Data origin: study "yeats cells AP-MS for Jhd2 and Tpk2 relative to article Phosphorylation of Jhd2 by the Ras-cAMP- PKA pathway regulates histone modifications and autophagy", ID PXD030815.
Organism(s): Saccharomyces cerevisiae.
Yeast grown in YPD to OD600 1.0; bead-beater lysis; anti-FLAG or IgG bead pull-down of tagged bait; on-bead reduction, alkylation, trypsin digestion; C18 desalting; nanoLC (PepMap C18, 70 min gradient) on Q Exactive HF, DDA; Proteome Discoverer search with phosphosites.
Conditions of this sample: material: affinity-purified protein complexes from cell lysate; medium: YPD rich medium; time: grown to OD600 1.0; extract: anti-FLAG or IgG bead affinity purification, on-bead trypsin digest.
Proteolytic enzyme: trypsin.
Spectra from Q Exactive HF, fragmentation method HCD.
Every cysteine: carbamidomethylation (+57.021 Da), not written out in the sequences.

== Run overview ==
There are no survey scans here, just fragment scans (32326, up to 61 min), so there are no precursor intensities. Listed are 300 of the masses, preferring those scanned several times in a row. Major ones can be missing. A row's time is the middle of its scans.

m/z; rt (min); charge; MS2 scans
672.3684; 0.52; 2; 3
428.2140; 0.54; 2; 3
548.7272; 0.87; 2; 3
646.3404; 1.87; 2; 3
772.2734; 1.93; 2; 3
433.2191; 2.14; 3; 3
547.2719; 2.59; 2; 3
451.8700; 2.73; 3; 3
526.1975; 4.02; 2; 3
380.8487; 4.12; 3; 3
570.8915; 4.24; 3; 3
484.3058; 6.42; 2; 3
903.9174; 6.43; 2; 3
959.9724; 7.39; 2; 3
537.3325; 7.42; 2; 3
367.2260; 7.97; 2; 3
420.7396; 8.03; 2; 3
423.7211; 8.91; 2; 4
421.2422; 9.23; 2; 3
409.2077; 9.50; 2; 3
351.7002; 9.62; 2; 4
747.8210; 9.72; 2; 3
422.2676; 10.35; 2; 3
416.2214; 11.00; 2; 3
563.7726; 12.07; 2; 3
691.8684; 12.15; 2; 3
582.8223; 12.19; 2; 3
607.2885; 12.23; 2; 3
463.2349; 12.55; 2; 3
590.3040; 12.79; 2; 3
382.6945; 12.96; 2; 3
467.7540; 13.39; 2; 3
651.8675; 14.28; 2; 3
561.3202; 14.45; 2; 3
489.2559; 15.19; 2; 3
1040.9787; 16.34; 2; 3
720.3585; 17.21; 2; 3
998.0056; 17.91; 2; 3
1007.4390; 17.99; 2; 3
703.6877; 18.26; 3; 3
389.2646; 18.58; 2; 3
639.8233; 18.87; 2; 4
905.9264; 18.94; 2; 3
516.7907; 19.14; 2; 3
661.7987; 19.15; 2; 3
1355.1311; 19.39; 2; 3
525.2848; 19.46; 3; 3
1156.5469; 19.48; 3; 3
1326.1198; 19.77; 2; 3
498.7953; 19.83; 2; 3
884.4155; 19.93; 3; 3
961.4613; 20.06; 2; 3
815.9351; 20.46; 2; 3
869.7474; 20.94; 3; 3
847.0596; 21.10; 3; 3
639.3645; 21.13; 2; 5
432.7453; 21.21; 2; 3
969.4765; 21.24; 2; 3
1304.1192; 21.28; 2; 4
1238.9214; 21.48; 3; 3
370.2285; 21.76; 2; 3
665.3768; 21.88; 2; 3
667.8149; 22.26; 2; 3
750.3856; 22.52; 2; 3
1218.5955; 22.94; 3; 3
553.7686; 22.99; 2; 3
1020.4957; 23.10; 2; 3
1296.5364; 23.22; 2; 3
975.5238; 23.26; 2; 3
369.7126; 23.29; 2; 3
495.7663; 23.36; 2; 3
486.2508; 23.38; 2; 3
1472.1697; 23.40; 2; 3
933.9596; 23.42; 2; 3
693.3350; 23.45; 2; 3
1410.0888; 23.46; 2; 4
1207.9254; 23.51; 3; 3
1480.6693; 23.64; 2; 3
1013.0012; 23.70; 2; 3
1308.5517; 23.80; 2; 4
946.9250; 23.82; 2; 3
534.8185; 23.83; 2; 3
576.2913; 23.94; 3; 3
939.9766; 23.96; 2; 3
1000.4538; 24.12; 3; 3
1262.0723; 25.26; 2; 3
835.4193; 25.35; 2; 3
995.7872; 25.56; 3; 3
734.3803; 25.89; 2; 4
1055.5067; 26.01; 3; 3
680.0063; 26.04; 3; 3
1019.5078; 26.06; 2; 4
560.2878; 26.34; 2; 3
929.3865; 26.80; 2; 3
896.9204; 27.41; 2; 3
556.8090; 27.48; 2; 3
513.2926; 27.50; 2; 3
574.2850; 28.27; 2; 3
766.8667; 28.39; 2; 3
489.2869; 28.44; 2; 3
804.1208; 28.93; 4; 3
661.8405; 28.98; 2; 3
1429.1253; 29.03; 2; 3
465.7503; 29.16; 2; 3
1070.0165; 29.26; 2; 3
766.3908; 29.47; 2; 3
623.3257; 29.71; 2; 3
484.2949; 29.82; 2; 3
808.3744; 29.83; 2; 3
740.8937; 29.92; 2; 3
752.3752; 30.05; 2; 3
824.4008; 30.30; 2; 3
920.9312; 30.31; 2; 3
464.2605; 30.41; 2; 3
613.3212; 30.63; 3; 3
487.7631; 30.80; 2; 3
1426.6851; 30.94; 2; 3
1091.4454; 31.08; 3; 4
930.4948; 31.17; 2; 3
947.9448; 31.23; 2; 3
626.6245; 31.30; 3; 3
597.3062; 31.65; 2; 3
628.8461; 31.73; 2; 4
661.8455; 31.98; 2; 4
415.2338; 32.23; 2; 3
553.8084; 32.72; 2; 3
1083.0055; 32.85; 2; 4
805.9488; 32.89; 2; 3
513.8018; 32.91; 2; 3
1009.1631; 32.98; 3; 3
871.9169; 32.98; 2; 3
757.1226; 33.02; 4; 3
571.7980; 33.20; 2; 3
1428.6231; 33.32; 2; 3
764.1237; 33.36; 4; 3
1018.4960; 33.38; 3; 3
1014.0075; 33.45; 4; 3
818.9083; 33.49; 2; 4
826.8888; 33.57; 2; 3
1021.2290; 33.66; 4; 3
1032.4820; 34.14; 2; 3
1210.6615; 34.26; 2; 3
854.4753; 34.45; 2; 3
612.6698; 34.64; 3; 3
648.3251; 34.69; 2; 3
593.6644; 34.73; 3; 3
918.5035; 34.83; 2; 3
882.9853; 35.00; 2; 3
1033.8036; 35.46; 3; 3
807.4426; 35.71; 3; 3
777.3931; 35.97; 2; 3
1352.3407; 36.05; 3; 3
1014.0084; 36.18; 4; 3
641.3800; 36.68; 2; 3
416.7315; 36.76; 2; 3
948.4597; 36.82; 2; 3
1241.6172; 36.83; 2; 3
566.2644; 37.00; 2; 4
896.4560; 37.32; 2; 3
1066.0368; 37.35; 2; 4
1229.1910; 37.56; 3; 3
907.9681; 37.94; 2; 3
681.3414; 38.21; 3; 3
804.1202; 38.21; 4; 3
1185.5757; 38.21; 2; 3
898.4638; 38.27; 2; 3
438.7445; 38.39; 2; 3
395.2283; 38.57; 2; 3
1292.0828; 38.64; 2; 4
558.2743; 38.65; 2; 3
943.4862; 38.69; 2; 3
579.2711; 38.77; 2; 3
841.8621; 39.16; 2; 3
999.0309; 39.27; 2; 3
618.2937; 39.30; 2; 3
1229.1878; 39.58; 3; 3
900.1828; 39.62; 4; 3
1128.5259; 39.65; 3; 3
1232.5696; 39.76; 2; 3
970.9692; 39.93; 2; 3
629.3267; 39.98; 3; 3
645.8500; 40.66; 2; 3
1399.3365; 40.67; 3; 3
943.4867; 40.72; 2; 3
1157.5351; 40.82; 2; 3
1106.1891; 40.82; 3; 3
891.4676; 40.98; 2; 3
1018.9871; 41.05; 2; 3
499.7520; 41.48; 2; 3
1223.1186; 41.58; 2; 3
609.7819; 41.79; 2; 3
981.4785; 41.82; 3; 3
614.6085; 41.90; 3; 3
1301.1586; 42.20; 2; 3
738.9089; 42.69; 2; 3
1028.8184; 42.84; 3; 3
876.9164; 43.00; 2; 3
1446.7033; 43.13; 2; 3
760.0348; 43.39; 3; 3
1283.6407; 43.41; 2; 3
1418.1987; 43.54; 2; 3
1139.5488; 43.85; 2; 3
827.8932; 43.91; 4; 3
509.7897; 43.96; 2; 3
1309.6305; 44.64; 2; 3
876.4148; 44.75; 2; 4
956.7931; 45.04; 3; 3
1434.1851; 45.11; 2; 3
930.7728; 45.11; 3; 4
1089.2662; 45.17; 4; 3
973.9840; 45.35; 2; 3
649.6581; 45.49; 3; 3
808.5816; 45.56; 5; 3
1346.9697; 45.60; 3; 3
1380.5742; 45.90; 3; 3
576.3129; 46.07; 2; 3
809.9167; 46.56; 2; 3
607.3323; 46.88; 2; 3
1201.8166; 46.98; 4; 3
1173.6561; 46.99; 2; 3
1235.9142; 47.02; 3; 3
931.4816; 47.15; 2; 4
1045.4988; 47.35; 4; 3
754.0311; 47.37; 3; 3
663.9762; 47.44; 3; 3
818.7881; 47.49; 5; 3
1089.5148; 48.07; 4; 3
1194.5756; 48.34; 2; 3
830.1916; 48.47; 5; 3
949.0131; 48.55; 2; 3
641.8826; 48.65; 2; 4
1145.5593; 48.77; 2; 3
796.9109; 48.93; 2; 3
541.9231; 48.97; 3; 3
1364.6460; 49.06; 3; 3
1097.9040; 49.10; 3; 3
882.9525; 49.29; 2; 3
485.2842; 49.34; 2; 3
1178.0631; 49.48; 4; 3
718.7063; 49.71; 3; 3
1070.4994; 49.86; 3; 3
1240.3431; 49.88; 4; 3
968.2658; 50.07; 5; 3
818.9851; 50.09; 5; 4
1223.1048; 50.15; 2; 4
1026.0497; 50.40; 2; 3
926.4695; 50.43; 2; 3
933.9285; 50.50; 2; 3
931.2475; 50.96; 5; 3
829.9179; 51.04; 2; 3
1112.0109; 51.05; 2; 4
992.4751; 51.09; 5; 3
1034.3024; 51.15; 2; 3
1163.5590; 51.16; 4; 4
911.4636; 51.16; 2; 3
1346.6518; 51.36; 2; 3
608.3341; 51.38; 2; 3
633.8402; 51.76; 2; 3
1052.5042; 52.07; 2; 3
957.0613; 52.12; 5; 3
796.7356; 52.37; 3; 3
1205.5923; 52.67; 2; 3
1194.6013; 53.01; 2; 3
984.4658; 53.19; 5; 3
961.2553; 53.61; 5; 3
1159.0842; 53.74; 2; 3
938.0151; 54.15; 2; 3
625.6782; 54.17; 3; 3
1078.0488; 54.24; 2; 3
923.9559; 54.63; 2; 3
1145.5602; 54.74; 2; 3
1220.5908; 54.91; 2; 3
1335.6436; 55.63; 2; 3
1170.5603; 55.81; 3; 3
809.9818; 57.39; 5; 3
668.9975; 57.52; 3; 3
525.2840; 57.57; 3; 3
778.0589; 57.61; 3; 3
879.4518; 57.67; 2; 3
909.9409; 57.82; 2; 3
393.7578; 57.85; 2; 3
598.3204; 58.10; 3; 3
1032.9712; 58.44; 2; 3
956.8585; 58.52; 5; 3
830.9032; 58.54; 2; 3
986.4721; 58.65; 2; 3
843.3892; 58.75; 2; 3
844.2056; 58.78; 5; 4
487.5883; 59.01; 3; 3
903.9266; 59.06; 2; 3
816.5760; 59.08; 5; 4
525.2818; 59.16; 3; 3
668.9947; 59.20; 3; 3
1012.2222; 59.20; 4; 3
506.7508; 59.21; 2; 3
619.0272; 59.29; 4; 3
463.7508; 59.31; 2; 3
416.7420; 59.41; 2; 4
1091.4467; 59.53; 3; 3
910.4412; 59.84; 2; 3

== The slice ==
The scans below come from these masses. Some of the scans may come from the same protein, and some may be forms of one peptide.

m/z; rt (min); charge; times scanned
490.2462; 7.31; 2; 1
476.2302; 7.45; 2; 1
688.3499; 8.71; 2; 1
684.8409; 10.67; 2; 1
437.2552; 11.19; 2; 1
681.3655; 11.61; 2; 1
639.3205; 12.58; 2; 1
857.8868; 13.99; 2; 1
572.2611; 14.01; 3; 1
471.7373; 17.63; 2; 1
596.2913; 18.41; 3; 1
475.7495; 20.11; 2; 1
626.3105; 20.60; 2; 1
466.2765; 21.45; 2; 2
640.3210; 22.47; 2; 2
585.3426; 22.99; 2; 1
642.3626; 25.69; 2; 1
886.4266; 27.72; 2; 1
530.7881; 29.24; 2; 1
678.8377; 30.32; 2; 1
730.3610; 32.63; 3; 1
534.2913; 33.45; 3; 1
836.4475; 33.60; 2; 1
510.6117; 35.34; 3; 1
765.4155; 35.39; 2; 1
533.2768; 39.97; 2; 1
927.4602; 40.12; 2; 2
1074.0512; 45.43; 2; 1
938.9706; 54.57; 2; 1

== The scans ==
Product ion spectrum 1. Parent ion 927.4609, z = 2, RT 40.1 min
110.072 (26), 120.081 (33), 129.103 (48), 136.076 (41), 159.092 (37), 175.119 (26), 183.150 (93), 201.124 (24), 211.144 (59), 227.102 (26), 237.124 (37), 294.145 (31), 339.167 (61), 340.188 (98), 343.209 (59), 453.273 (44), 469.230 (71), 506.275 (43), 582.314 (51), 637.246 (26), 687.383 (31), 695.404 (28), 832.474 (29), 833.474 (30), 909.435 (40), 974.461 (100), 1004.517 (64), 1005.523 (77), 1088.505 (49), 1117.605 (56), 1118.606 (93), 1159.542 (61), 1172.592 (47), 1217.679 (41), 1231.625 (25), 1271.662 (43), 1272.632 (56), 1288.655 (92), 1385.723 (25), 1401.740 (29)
First choice: PIEELLANPANEEWTK
Assignment confidence: 90%
Peak assignments: {"y1-H2O": 129.103, "imm W": 159.092, "a2": 183.150, "b2": 211.144, "b3": 340.188, "b4": 469.230, "b5": 582.314, "b6": 695.404, "y8": 974.461, "y9": 1088.505, "y10": 1159.542, "y11": 1272.632, "y12": 1385.723}

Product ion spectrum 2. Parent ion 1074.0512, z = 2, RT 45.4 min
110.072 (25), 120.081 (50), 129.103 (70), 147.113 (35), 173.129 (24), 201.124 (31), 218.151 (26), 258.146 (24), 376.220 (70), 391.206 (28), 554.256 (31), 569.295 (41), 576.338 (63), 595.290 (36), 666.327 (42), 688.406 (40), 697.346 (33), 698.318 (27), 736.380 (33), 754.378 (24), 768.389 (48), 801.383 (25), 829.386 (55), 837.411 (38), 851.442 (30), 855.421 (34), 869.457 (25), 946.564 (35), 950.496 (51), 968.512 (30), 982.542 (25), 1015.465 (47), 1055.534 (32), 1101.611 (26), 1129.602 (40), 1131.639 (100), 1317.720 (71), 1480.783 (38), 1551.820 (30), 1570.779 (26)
First choice: AEQFAADLDAADKLPFSPIK
Assignment confidence: 55%
Peak assignments: {"imm F": 120.081, "y1-H2O": 129.103, "y1": 147.113, "y6": 688.406, "b8-NH3": 829.386}

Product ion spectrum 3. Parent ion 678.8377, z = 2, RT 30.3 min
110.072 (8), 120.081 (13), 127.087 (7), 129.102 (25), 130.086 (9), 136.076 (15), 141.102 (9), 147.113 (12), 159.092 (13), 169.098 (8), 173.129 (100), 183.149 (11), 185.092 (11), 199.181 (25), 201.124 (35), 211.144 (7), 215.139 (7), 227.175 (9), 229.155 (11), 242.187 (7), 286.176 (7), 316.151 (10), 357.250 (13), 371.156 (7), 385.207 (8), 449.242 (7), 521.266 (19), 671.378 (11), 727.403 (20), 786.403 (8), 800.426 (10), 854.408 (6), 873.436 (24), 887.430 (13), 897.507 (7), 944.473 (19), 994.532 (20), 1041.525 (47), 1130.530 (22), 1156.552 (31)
First choice: TVDPASDFYTLK
Assignment confidence: 99%
Peak assignments: {"imm F": 120.081, "y1-H2O": 129.102, "y1-NH3": 130.086, "imm Y": 136.076, "PA-CO internal": 141.102, "y1": 147.113, "PA internal": 169.098, "a2": 173.129, "b2": 201.124, "TL internal": 215.139, "y2-H2O": 242.187, "b3": 316.151, "DPAS internal": 371.156, "y9^2": 521.266, "y5": 671.378, "y6": 786.403, "y7": 873.436, "y8": 944.473, "y9": 1041.525, "y10": 1156.552}

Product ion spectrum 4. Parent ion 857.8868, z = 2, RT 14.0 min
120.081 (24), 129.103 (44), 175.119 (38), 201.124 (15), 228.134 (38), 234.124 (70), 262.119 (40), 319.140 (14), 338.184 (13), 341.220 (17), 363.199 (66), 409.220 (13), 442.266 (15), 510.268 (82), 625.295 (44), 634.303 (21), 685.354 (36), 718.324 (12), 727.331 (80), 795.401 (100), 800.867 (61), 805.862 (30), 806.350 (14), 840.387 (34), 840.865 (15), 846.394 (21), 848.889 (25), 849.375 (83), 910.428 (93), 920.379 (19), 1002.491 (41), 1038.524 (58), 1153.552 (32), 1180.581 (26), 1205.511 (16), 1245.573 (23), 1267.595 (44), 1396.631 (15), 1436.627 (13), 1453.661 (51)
First choice: NFGENDKDGIDTAYR
Assignment confidence: 99%
Peak assignments: {"imm F": 120.081, "y1": 175.119, "a2": 234.124, "b2": 262.119, "b3": 319.140, "y2": 338.184, "y3": 409.220, "y4": 510.268, "y5": 625.295, "y11^2": 634.303, "y13-H2O^2": 718.324, "y13^2": 727.331, "y7": 795.401, "y14^2": 800.867, "precursor-H2O^2": 848.889, "precursor-NH3^2": 849.375, "y8": 910.428, "b8": 920.379, "y9": 1038.524, "y10": 1153.552, "b11": 1205.511, "y11": 1267.595, "y12": 1396.631, "y13-NH3": 1436.627, "y13": 1453.661}

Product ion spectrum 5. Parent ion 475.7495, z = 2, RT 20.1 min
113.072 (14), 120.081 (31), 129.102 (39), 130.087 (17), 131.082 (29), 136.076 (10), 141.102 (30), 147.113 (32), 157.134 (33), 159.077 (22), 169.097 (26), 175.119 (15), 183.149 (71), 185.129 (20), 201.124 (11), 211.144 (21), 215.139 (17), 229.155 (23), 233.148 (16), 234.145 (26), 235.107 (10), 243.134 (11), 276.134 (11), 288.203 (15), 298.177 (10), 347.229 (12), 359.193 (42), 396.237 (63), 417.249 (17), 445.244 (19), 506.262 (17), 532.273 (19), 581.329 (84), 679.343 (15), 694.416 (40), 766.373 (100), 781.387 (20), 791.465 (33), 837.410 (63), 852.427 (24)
First choice: IASFDELR
Assignment confidence: 99%
Peak assignments: {"imm F": 120.081, "a2": 157.134, "y1": 175.119, "b2": 185.129, "y2": 288.203, "y3": 417.249, "y4": 532.273, "y5": 679.343, "y6": 766.373, "y7": 837.410}

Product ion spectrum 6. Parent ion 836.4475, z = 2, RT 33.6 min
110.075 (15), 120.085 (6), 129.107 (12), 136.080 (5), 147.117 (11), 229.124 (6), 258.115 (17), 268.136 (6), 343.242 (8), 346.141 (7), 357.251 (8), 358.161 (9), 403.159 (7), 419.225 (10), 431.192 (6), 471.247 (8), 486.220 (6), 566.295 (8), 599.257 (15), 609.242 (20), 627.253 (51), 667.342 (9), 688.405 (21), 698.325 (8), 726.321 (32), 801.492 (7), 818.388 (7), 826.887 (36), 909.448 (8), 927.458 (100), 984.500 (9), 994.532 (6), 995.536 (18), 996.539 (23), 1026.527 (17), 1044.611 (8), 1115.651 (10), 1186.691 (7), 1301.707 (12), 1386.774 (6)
First choice: AADLDAADKLPFSPIK
Assignment confidence: 90%
Peak assignments: {"y3": 357.251, "b5": 486.220, "y6": 688.405, "y7": 801.492, "b10": 984.500, "y9": 1044.611, "y10": 1115.651, "y11": 1186.691, "y12": 1301.707}

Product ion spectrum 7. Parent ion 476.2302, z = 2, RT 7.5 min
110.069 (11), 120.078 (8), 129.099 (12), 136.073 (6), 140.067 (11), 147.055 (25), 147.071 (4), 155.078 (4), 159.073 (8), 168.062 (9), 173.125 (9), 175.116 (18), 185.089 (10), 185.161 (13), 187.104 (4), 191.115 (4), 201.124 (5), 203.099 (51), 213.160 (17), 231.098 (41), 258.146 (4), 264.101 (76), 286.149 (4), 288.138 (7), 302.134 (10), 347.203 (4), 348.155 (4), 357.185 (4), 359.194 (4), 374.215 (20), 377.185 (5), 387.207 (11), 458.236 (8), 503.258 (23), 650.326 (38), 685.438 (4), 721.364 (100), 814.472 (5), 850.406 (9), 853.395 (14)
First choice: TEAFEAQR
Assignment confidence: 99%
Peak assignments: {"b2": 231.098, "y2-NH3": 286.149, "b3": 302.134, "EAF internal": 348.155, "y3-NH3": 357.185, "y3": 374.215, "y4": 503.258, "y5": 650.326, "y6": 721.364, "y7": 850.406}

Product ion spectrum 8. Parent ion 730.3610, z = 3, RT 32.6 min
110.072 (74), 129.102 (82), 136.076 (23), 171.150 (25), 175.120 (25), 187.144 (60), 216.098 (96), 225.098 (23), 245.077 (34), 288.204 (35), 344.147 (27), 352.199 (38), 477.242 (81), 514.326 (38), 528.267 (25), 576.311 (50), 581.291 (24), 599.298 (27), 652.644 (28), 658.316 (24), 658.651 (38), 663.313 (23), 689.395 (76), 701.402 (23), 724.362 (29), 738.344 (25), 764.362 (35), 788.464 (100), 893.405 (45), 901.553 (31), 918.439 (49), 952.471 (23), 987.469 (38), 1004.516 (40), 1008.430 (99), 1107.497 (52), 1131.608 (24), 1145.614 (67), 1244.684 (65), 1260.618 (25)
First choice: TIHSGLDIDKVDETMDEIR isolated at M+2
Assignment confidence: 99%
Peak assignments: {"imm H": 110.072, "y1": 175.120, "a2": 187.144, "y2": 288.204, "DID internal": 344.147, "b3": 352.199, "y17^3": 658.316, "y17^3 M+1": 658.651, "y5": 663.313, "b7": 724.362, "y6": 764.362, "y7": 893.405, "y16^2": 918.439, "b9": 952.471, "y8": 1008.430, "y9": 1107.497}

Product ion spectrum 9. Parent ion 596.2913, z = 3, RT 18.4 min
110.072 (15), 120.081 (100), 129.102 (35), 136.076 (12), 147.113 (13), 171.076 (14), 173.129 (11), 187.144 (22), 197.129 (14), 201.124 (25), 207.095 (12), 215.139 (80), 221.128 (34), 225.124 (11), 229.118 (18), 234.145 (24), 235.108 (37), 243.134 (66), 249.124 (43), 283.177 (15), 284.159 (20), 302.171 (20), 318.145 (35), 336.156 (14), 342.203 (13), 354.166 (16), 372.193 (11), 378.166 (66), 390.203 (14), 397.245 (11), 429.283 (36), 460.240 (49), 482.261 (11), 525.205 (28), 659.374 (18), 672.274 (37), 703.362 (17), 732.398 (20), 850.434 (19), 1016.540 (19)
First choice: HDGTNFVDEITEPGKK
Assignment confidence: 90%
Peak assignments: {"imm H": 110.072, "imm F": 120.081, "y1-H2O": 129.102, "y1": 147.113, "PGK internal": 283.177, "y4": 429.283, "b5": 525.205, "y6": 659.374, "b6": 672.274}

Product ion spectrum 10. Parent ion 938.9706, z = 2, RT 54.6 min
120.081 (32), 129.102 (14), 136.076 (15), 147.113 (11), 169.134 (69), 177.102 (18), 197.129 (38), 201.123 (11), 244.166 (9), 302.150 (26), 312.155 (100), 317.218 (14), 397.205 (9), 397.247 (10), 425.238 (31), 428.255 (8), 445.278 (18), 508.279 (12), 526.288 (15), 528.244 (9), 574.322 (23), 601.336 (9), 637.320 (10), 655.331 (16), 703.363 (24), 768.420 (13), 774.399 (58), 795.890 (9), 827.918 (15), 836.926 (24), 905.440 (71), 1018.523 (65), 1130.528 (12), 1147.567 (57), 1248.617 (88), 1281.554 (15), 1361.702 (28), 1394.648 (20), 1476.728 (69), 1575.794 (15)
First choice: GFPVDLTELMAEEQGLK
Assignment confidence: 99%
Peak assignments: {"imm F": 120.081, "y1-H2O": 129.102, "y1": 147.113, "PV-CO internal": 169.134, "a2": 177.102, "PV internal": 197.129, "b3": 302.150, "PVD internal": 312.155, "y3": 317.218, "PVDL internal": 425.238, "y4-NH3": 428.255, "y4": 445.278, "PVDLT internal": 526.288, "y5": 574.322, "PVDLTE internal": 655.331, "y6": 703.363, "y7": 774.399, "y15-H2O^2": 827.918, "y15^2": 836.926, "y8": 905.440, "y9": 1018.523, "y10": 1147.567, "y11": 1248.617, "y12": 1361.702, "y13": 1476.728, "y14": 1575.794}

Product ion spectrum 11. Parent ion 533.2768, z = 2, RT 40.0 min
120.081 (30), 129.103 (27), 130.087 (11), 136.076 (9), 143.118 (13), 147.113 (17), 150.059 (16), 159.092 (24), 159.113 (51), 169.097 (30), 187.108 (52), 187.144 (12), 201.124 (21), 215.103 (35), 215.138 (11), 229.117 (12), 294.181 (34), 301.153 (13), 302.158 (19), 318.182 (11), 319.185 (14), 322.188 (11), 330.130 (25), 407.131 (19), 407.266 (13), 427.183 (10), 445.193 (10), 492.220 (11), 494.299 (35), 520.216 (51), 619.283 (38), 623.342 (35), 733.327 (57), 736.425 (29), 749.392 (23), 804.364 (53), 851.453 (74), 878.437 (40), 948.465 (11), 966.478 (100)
First choice: VDDLESLFK
Assignment confidence: 99%
Peak assignments: {"imm F": 120.081, "y1-H2O": 129.103, "y1-NH3": 130.087, "y1": 147.113, "a2": 187.108, "SL internal": 201.124, "b2": 215.103, "DL internal": 229.117, "y2": 294.181, "b3": 330.130, "y3": 407.266, "DLES internal": 445.193, "y4": 494.299, "y5": 623.342, "y6": 736.425, "y7": 851.453, "y8-H2O": 948.465, "y8": 966.478}

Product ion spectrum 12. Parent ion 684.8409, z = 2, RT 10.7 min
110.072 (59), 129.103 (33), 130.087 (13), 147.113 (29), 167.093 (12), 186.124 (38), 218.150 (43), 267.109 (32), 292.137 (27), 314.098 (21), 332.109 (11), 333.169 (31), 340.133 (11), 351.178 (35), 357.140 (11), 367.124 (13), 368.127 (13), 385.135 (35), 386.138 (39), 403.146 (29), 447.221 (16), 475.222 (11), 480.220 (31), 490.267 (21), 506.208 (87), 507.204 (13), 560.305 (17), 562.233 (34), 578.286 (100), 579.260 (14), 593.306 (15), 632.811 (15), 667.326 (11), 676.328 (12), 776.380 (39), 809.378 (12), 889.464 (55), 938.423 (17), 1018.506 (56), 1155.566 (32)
First choice: NVHELSELNDAK
Assignment confidence: 99%
Peak assignments: {"imm H": 110.072, "y1-H2O": 129.103, "y1-NH3": 130.087, "y1": 147.113, "a2": 186.124, "y2": 218.150, "HE internal": 267.109, "b3-H2O": 333.169, "b3": 351.178, "y4": 447.221, "b4": 480.220, "y5": 560.305, "y10^2": 578.286, "b5": 593.306, "precursor-NH3^2": 676.328, "y7": 776.380, "b7": 809.378, "y8": 889.464, "y9": 1018.506, "y10": 1155.566}

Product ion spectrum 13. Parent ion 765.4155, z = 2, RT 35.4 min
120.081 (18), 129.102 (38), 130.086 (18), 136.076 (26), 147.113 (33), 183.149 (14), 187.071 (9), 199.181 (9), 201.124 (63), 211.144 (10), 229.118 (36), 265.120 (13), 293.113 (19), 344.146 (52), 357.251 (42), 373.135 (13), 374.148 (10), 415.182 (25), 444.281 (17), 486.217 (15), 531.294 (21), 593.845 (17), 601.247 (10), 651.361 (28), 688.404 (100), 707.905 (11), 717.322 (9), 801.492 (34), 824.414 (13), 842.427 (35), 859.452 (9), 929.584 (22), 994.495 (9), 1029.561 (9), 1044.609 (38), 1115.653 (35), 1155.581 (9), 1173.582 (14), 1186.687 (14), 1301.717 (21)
Compared with scan 6, this peptide measures about 142.06 Da lighter. Shared peaks include that scan's y3, y6, y7, y9, y10, y11 and y12. Moved by the same mass: that scan's b10 to 842.427 (b8 here).
First choice: DLDAADKLPFSPIK
Assignment confidence: 99%
Peak assignments: {"imm F": 120.081, "y1-H2O": 129.102, "y1-NH3": 130.086, "y1": 147.113, "LP-CO internal": 183.149, "DA internal": 187.071, "a2": 201.124, "LP internal": 211.144, "b2": 229.118, "b3": 344.146, "y3": 357.251, "DAAD internal": 373.135, "b4": 415.182, "y4": 444.281, "b5": 486.217, "y11^2": 593.845, "b6": 601.247, "y12^2": 651.361, "y6": 688.404, "y13^2": 707.905, "y7": 801.492, "b8-H2O": 824.414, "b8": 842.427, "y8": 929.584, "y9": 1044.609, "y10": 1115.653, "b11-H2O": 1155.581, "b11": 1173.582, "y11": 1186.687, "y12": 1301.717}

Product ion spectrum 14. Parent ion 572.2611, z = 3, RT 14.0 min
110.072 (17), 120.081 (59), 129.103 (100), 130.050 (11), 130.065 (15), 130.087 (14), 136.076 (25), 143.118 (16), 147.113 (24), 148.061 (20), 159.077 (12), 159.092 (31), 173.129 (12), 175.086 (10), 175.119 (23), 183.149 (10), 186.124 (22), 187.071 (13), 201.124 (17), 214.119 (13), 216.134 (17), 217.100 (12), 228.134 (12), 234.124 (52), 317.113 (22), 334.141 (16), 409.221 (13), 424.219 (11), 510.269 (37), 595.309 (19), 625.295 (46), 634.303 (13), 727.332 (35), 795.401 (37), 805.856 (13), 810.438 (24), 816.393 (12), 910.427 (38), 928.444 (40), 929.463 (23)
Same neutral mass as scan 4, in a different charge state and at about the same time. Shared peaks include scan 4's y1, y3, y4, y5, y7, y8, y11^2 and y13^2.
First choice: NFGENDKDGIDTAYR
Assignment confidence: 99%
Peak assignments: {"imm F": 120.081, "imm Y": 136.076, "y1": 175.119, "a2": 234.124, "FGE internal": 334.141, "y3": 409.221, "y4": 510.269, "y5": 625.295, "y11^2": 634.303, "y13^2": 727.332, "y7": 795.401, "y8": 910.427}

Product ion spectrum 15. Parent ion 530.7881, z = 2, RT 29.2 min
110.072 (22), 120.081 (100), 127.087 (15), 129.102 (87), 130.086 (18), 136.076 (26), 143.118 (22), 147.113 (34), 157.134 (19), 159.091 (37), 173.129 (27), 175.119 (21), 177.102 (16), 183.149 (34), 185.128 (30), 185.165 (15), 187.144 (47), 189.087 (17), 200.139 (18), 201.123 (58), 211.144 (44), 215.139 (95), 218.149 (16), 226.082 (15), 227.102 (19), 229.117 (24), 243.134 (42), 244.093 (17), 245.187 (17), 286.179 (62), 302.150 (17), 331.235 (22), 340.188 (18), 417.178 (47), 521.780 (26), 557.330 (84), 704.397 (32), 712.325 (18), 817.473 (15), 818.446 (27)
First choice: QDIFPELAK
Assignment confidence: 99%
Peak assignments: {"imm F": 120.081, "y1-H2O": 129.102, "y1-NH3": 130.086, "y1": 147.113, "y2-H2O": 200.139, "y2-NH3": 201.123, "y2": 218.149, "b2-H2O": 226.082, "b2": 244.093, "y3": 331.235, "PEL internal": 340.188, "precursor-H2O^2": 521.780, "y5": 557.330, "y6": 704.397, "b6-H2O": 712.325, "y7": 817.473}

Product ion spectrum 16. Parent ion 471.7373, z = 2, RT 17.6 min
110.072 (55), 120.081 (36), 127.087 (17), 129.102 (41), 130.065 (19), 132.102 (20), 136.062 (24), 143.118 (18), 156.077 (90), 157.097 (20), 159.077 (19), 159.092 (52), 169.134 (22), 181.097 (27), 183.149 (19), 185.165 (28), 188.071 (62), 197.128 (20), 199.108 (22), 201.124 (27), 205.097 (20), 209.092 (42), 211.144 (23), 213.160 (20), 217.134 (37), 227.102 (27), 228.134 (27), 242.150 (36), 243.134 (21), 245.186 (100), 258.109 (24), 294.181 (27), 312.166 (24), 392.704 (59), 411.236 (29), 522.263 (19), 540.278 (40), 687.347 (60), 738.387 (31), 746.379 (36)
First choice: TGPFEVGVH
Assignment confidence: 99%
Peak assignments: {"imm H": 110.072, "imm F": 120.081, "y1": 156.077, "b2": 159.077, "a3": 228.134, "y3": 312.166, "y7^2": 392.704, "y4": 411.236, "y5-H2O": 522.263, "y5": 540.278, "y6": 687.347}

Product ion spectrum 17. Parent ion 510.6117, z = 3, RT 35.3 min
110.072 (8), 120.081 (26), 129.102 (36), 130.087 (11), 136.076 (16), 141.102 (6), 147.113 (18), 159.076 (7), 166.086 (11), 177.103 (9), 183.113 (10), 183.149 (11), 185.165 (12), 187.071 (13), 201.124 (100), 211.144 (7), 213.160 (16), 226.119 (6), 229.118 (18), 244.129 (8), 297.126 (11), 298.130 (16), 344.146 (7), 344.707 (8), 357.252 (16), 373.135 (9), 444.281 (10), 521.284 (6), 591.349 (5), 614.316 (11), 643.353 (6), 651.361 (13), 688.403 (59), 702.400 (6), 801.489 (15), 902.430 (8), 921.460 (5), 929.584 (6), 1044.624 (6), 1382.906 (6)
The same neutral mass as scan 13, in a different charge state and at about the same time. Recurring here: that scan's y1, y3, y4, y6, y7, y8, y9 and y12^2.
First choice: DLDAADKLPFSPIK
Assignment confidence: 99%
Peak assignments: {"imm F": 120.081, "y1-H2O": 129.102, "y1-NH3": 130.087, "y1": 147.113, "DA-CO internal": 159.076, "LP-CO internal": 183.149, "DA internal": 187.071, "a2": 201.124, "LP internal": 211.144, "b2": 229.118, "DK internal": 244.129, "b3": 344.146, "y6^2": 344.707, "y3": 357.252, "DAAD internal": 373.135, "y4": 444.281, "y5": 591.349, "y12^2": 651.361, "y6": 688.403, "y7": 801.489, "b9-H2O": 921.460, "y8": 929.584, "y9": 1044.624}

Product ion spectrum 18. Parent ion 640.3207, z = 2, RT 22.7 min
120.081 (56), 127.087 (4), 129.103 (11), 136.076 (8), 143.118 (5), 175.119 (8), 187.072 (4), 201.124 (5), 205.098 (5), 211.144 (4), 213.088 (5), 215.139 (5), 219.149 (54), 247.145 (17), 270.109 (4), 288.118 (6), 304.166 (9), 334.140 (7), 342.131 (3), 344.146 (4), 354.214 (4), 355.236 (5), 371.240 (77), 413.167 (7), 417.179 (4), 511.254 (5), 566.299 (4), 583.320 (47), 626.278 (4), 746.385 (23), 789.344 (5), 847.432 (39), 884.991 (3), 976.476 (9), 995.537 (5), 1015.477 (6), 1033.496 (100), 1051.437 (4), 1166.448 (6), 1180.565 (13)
First choice: VFGETYPDPVR
Assignment confidence: 99%
Peak assignments: {"imm F": 120.081, "imm Y": 136.076, "y1": 175.119, "GE internal": 187.072, "FG internal": 205.098, "PD internal": 213.088, "a2": 219.149, "b2": 247.145, "GET-H2O internal": 270.109, "GET internal": 288.118, "b3": 304.166, "FGE internal": 334.140, "y3-NH3": 354.214, "y3": 371.240, "y5-NH3": 566.299, "y5": 583.320, "y6": 746.385, "y7": 847.432, "y8": 976.476, "y9-H2O": 1015.477, "y9": 1033.496, "y10": 1180.565}

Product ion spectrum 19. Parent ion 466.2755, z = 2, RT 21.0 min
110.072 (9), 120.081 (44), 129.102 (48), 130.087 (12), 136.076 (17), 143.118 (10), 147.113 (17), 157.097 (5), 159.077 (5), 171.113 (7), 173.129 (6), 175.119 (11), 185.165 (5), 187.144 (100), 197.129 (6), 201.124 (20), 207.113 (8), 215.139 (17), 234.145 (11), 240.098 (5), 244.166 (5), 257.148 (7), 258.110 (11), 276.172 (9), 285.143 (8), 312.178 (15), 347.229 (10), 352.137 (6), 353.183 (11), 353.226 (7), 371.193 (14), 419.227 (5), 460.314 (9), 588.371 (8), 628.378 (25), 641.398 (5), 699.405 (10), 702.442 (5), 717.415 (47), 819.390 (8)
First choice: TIEQLLSK
Assignment confidence: 98%
Peak assignments: {"y1-H2O": 129.102, "y1-NH3": 130.087, "y1": 147.113, "LS-CO internal": 173.129, "a2": 187.144, "b2-H2O": 197.129, "LS internal": 201.124, "b2": 215.139, "y2": 234.145, "EQ-H2O internal": 240.098, "EQ internal": 258.110, "y3": 347.229, "IEQ-H2O internal": 353.183, "IEQ internal": 371.193, "y4": 460.314, "y5": 588.371, "y6-H2O": 699.405, "y6": 717.415}

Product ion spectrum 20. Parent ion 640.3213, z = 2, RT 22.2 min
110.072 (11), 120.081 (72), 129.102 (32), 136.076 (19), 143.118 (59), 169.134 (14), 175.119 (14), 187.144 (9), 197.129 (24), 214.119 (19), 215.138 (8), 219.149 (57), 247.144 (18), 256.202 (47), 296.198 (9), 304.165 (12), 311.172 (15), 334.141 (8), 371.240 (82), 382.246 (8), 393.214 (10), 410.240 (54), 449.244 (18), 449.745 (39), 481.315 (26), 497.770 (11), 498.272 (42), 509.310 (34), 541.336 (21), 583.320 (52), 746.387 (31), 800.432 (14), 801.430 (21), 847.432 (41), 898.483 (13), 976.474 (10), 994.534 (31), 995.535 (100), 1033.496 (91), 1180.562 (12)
Same precursor as scan 18. Recurring here: scan 18's y1, y3, y5, y6, y7, y8, y9 and y10.
First choice: VFGETYPDPVR
Assignment confidence: 99%
Peak assignments: {"imm F": 120.081, "imm Y": 136.076, "PV-CO internal": 169.134, "y1": 175.119, "PV internal": 197.129, "a2": 219.149, "b2": 247.144, "b3": 304.165, "FGE internal": 334.141, "y3": 371.240, "y5": 583.320, "y6": 746.387, "y7": 847.432, "y8": 976.474, "y9": 1033.496, "y10": 1180.562}

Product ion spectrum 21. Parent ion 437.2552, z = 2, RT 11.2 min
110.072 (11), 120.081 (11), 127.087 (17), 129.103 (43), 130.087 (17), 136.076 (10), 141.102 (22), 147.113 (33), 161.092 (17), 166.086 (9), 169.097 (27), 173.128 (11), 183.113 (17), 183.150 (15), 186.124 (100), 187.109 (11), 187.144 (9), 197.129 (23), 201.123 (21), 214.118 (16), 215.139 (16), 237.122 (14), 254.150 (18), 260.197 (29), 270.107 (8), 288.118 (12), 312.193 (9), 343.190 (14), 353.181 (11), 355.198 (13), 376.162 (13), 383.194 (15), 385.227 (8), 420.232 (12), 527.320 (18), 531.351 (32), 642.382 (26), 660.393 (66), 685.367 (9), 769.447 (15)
First choice: NVEGTILK
Assignment confidence: 98%
Peak assignments: {"y1-H2O": 129.103, "y1-NH3": 130.087, "y1": 147.113, "a2": 186.124, "TI-CO internal": 187.144, "TI-H2O internal": 197.129, "b2": 214.118, "TI internal": 215.139, "y2": 260.197, "EGT-H2O internal": 270.107, "EGT internal": 288.118, "y5": 531.351, "y6-H2O": 642.382, "y6": 660.393}

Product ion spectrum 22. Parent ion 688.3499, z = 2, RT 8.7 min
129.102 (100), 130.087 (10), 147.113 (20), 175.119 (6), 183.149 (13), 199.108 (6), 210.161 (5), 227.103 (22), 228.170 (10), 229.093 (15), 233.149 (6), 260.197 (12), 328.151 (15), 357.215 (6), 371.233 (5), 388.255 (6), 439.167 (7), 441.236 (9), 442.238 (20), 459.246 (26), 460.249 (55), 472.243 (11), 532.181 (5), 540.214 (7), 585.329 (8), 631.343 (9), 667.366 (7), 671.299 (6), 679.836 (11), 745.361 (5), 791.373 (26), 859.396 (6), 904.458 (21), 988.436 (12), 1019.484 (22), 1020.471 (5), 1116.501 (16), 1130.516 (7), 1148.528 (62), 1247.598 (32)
First choice: KVEDICNEQIK
Assignment confidence: 99%
Peak assignments: {"y1-H2O": 129.102, "y1-NH3": 130.087, "y1": 147.113, "b2-H2O": 210.161, "b2": 228.170, "y2": 260.197, "b3": 357.215, "y3-NH3": 371.233, "y3": 388.255, "b4": 472.243, "CNEQ internal": 532.181, "b5": 585.329, "y5": 631.343, "precursor-NH3^2": 679.836, "b6": 745.361, "y6": 791.373, "b7": 859.396, "y7": 904.458, "b8": 988.436, "y8": 1019.484, "b9": 1116.501, "y9-H2O": 1130.516, "y9": 1148.528, "y10": 1247.598}

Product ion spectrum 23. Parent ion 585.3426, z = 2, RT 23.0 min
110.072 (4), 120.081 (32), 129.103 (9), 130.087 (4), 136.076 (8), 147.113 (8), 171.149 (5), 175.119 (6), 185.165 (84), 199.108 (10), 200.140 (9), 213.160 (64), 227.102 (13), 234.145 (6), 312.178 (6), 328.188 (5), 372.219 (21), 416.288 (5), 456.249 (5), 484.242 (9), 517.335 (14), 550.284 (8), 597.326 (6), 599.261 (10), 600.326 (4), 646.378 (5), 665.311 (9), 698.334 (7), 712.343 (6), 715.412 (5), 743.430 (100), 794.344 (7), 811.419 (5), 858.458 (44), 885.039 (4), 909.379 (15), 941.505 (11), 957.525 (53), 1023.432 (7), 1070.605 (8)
First choice: VLVDPETGVLK
Assignment confidence: 99%
Peak assignments: {"y1-H2O": 129.103, "y1-NH3": 130.087, "y1": 147.113, "a2": 185.165, "PE-CO internal": 199.108, "b2": 213.160, "PE internal": 227.102, "LVD internal": 328.188, "y7^2": 372.219, "y4": 416.288, "PETGV internal": 484.242, "y5": 517.335, "PETGVL internal": 597.326, "y6": 646.378, "y7": 743.430, "b8": 811.419, "y8": 858.458, "y9": 957.525, "y10": 1070.605}

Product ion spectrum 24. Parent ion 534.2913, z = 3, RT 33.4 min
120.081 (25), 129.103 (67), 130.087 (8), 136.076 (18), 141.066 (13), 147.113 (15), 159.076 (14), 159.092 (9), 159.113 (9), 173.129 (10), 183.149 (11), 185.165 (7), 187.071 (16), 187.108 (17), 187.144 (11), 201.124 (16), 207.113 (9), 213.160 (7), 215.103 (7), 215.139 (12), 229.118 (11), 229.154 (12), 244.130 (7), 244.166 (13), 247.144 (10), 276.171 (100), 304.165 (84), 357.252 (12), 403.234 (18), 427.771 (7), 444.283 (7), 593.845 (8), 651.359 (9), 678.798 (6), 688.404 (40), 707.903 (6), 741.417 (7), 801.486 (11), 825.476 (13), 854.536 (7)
Against scan 6, this peptide measures about 71.03 Da lighter. Shared peaks include that scan's y3, y6 and y7.
First choice: ADLDAADKLPFSPIK
Assignment confidence: 99%
Peak assignments: {"imm F": 120.081, "y1-H2O": 129.103, "y1-NH3": 130.087, "y1": 147.113, "a2": 159.076, "b2": 187.071, "y3": 357.252, "y4": 444.283, "y11^2": 593.845, "y12^2": 651.359, "y6": 688.404, "y13^2": 707.903, "y7": 801.486}

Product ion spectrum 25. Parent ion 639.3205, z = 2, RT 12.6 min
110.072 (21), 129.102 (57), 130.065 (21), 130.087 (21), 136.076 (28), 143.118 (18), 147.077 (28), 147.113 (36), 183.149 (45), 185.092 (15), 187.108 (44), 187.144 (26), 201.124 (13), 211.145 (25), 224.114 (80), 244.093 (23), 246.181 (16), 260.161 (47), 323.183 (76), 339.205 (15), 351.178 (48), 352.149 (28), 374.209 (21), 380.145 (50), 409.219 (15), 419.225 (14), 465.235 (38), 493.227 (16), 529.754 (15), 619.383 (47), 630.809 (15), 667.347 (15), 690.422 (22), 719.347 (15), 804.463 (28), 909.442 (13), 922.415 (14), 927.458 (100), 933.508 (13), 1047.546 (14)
First choice: ETNENAPYLVK
Assignment confidence: 99%
Peak assignments: {"y1-H2O": 129.102, "y1-NH3": 130.087, "imm Y": 136.076, "y1": 147.113, "y2": 246.181, "PYL internal": 374.209, "y5": 619.383, "precursor-NH3^2": 630.809, "y6": 690.422, "y7": 804.463, "y8": 933.508, "y9": 1047.546}

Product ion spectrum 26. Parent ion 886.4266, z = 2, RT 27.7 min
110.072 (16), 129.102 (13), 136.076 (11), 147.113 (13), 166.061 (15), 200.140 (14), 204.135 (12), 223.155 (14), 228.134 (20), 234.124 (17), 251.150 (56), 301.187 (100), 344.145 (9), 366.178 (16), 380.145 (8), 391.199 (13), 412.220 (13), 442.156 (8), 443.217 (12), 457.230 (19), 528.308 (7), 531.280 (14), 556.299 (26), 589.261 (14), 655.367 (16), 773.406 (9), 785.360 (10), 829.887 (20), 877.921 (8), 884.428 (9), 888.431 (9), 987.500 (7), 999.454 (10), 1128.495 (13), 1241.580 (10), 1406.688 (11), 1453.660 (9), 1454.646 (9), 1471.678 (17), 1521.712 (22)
First choice: LHDGTNFVDEITEPGK
Assignment confidence: 99%
Peak assignments: {"imm H": 110.072, "y1-H2O": 129.102, "y1": 147.113, "y2": 204.135, "a2": 223.155, "b2": 251.150, "y3": 301.187, "VDE internal": 344.145, "b3": 366.178, "y4-H2O": 412.220, "VDEI internal": 457.230, "y5": 531.280, "y7": 773.406, "b7": 785.360, "y15^2": 829.887, "precursor-NH3^2": 877.921, "b8": 884.428, "y8": 888.431, "y9": 987.500, "b9": 999.454, "b10": 1128.495, "b11": 1241.580, "y13": 1406.688, "b13-H2O": 1453.660, "b13-NH3": 1454.646, "b13": 1471.678, "y14": 1521.712}

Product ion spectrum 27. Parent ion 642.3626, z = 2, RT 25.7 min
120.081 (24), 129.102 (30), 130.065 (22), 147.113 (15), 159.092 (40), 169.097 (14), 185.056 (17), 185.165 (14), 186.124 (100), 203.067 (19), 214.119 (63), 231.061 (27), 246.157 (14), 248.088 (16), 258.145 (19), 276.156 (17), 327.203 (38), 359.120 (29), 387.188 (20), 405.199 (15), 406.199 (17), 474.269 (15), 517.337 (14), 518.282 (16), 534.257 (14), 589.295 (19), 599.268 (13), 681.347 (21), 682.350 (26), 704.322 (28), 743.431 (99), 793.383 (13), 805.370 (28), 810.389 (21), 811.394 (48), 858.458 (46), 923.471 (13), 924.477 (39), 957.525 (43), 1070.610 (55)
Relative to scan 23, the neutral mass is about 114.04 Da heavier. The peaks in common include scan 23's y1, y5, y7, y8, y9 and y10. Shifted by that mass: scan 23's b2 to 327.203 (b3 here).
First choice: NVLVDPETGVLK
Assignment confidence: 99%
Peak assignments: {"y1-H2O": 129.102, "y1": 147.113, "a2": 186.124, "b2": 214.119, "TGV internal": 258.145, "b3": 327.203, "ETGV internal": 387.188, "y5": 517.337, "y7": 743.431, "y8": 858.458, "y9": 957.525, "y10": 1070.610}

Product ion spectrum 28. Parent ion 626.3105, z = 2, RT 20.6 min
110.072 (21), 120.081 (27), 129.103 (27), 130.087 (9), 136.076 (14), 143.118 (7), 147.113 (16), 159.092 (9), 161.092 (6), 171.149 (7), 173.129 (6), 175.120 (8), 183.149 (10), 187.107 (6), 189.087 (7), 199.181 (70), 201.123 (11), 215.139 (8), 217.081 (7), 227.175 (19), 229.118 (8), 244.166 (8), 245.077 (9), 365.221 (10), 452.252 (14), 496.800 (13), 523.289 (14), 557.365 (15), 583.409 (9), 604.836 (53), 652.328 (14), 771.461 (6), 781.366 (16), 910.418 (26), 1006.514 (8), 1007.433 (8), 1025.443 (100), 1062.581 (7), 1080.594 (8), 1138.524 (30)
First choice: ILDEEEASFAK
Assignment confidence: 99%
Peak assignments: {"imm F": 120.081, "y1-H2O": 129.103, "y1-NH3": 130.087, "y1": 147.113, "a2": 199.181, "y2-NH3": 201.123, "DE-CO internal": 217.081, "b2": 227.175, "LD internal": 229.118, "DE internal": 245.077, "y3": 365.221, "y4": 452.252, "y5": 523.289, "y6": 652.328, "y7": 781.366, "y8": 910.418, "y9-H2O": 1007.433, "y9": 1025.443, "y10": 1138.524}

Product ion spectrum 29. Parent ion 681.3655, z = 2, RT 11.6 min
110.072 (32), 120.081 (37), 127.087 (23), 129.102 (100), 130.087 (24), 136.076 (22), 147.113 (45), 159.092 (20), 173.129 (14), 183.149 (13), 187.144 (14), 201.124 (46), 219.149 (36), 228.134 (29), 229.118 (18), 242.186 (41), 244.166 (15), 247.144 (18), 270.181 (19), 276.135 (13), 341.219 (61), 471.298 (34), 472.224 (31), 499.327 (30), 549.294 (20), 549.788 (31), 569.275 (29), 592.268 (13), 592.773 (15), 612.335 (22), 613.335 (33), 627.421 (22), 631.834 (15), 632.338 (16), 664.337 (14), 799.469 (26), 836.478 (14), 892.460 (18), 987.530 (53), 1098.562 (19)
First choice: VFQGMGDKPAAIK
Assignment confidence: 99%
Peak assignments: {"imm F": 120.081, "y1-H2O": 129.102, "y1-NH3": 130.087, "y1": 147.113, "a2": 219.149, "y2-H2O": 242.186, "b2": 247.144, "b9-NH3^2": 472.224, "y5": 499.327, "y11-H2O^2": 549.294, "y11-NH3^2": 549.788, "y6": 627.421, "y12^2": 631.834, "y12^2 M+1": 632.338, "y8": 799.469, "y10": 987.530, "y11-NH3": 1098.562}

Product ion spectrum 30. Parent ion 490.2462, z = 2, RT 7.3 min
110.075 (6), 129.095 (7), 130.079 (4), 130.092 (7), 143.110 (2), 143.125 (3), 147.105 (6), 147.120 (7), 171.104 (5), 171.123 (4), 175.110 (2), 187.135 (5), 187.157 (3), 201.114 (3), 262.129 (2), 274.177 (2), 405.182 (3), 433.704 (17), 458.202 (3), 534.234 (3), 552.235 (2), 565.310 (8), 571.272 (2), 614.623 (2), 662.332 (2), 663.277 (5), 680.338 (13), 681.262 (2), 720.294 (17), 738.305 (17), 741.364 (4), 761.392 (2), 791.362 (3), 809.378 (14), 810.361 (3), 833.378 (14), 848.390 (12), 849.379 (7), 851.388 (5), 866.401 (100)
First choice: IGEDRFDK
Assignment confidence: 98%
Peak assignments: {"y7^2": 433.704, "GEDR internal": 458.202, "DRFD internal": 534.234, "y4": 565.310, "y5-H2O": 662.332, "y5": 680.338, "y6-H2O": 791.362, "y6": 809.378, "b7": 833.378, "y7-H2O": 848.390, "y7-NH3": 849.379, "y7": 866.401}

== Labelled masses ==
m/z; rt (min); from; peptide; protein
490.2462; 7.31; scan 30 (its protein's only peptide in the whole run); IGEDRFDK; DDR48 (rests on one peptide)
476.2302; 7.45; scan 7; TEAFEAQR; ALA1
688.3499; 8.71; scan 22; KVEDICNEQIK; ALA1
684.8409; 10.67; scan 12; NVHELSELNDAK; ALA1
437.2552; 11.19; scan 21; NVEGTILK; ALA1
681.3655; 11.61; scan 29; VFQGMGDKPAAIK; ALA1
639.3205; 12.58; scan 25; ETNENAPYLVK; ALA1
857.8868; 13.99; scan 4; NFGENDKDGIDTAYR; ALA1
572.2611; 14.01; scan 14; NFGENDKDGIDTAYR; ALA1
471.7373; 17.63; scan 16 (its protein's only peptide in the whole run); TGPFEVGVH; SAH1 (rests on one peptide)
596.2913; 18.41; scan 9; HDGTNFVDEITEPGKK; ALA1
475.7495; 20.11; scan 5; IASFDELR; ALA1
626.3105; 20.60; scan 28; ILDEEEASFAK; ALA1
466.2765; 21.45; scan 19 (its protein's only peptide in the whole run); TIEQLLSK; SNF7 (rests on one peptide)
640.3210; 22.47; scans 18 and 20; VFGETYPDPVR; ALA1
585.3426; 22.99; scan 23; VLVDPETGVLK; MCK1
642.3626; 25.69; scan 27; NVLVDPETGVLK; MCK1
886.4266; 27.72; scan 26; LHDGTNFVDEITEPGK; ALA1
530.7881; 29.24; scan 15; QDIFPELAK; ALA1
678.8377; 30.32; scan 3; TVDPASDFYTLK; ALA1
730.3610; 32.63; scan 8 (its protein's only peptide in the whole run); TIHSGLDIDKVDETMDEIR isolated at M+2; SNF7 (rests on one peptide)
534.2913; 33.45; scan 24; ADLDAADKLPFSPIK; ALA1
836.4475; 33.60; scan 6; AADLDAADKLPFSPIK; ALA1
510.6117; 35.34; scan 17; DLDAADKLPFSPIK; ALA1
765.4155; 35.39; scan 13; DLDAADKLPFSPIK; ALA1
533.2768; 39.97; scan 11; VDDLESLFK; ALA1
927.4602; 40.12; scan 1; PIEELLANPANEEWTK; ALA1
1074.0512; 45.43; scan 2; AEQFAADLDAADKLPFSPIK (uncertain); ALA1, if the peptide is right
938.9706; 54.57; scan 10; GFPVDLTELMAEEQGLK; ALA1

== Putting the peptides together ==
- Scans 1, 3, 4, 5, 6, 7, 9, 10, 11, 12, 13, 14, 15, 17, 18, 20, 21, 22, 24, 25, 26, 28 and 29: 20 peptides of Alanine--tRNA ligase, mitochondrial (ALA1, P40825). These scans cover residues 85-96, 311-325, 388-396, 404-414, 451-467, 499-510, 524-548, 610-617, 672-682, 706-716, 723-738, 779-786, 792-807, 866-876, 955-967 and 970-978 of its 983 residues. Scan 2 may belong here too.
- Scans 8 and 19: 2 peptides of Vacuolar-sorting protein SNF7 (SNF7, P39929). These scans cover residues 72-79 and 116-134 of its 240 residues.
- Scans 23 and 27: 2 peptides of Protein kinase MCK1 (MCK1, P21965). These scans cover residues 169-180 of its 375 residues.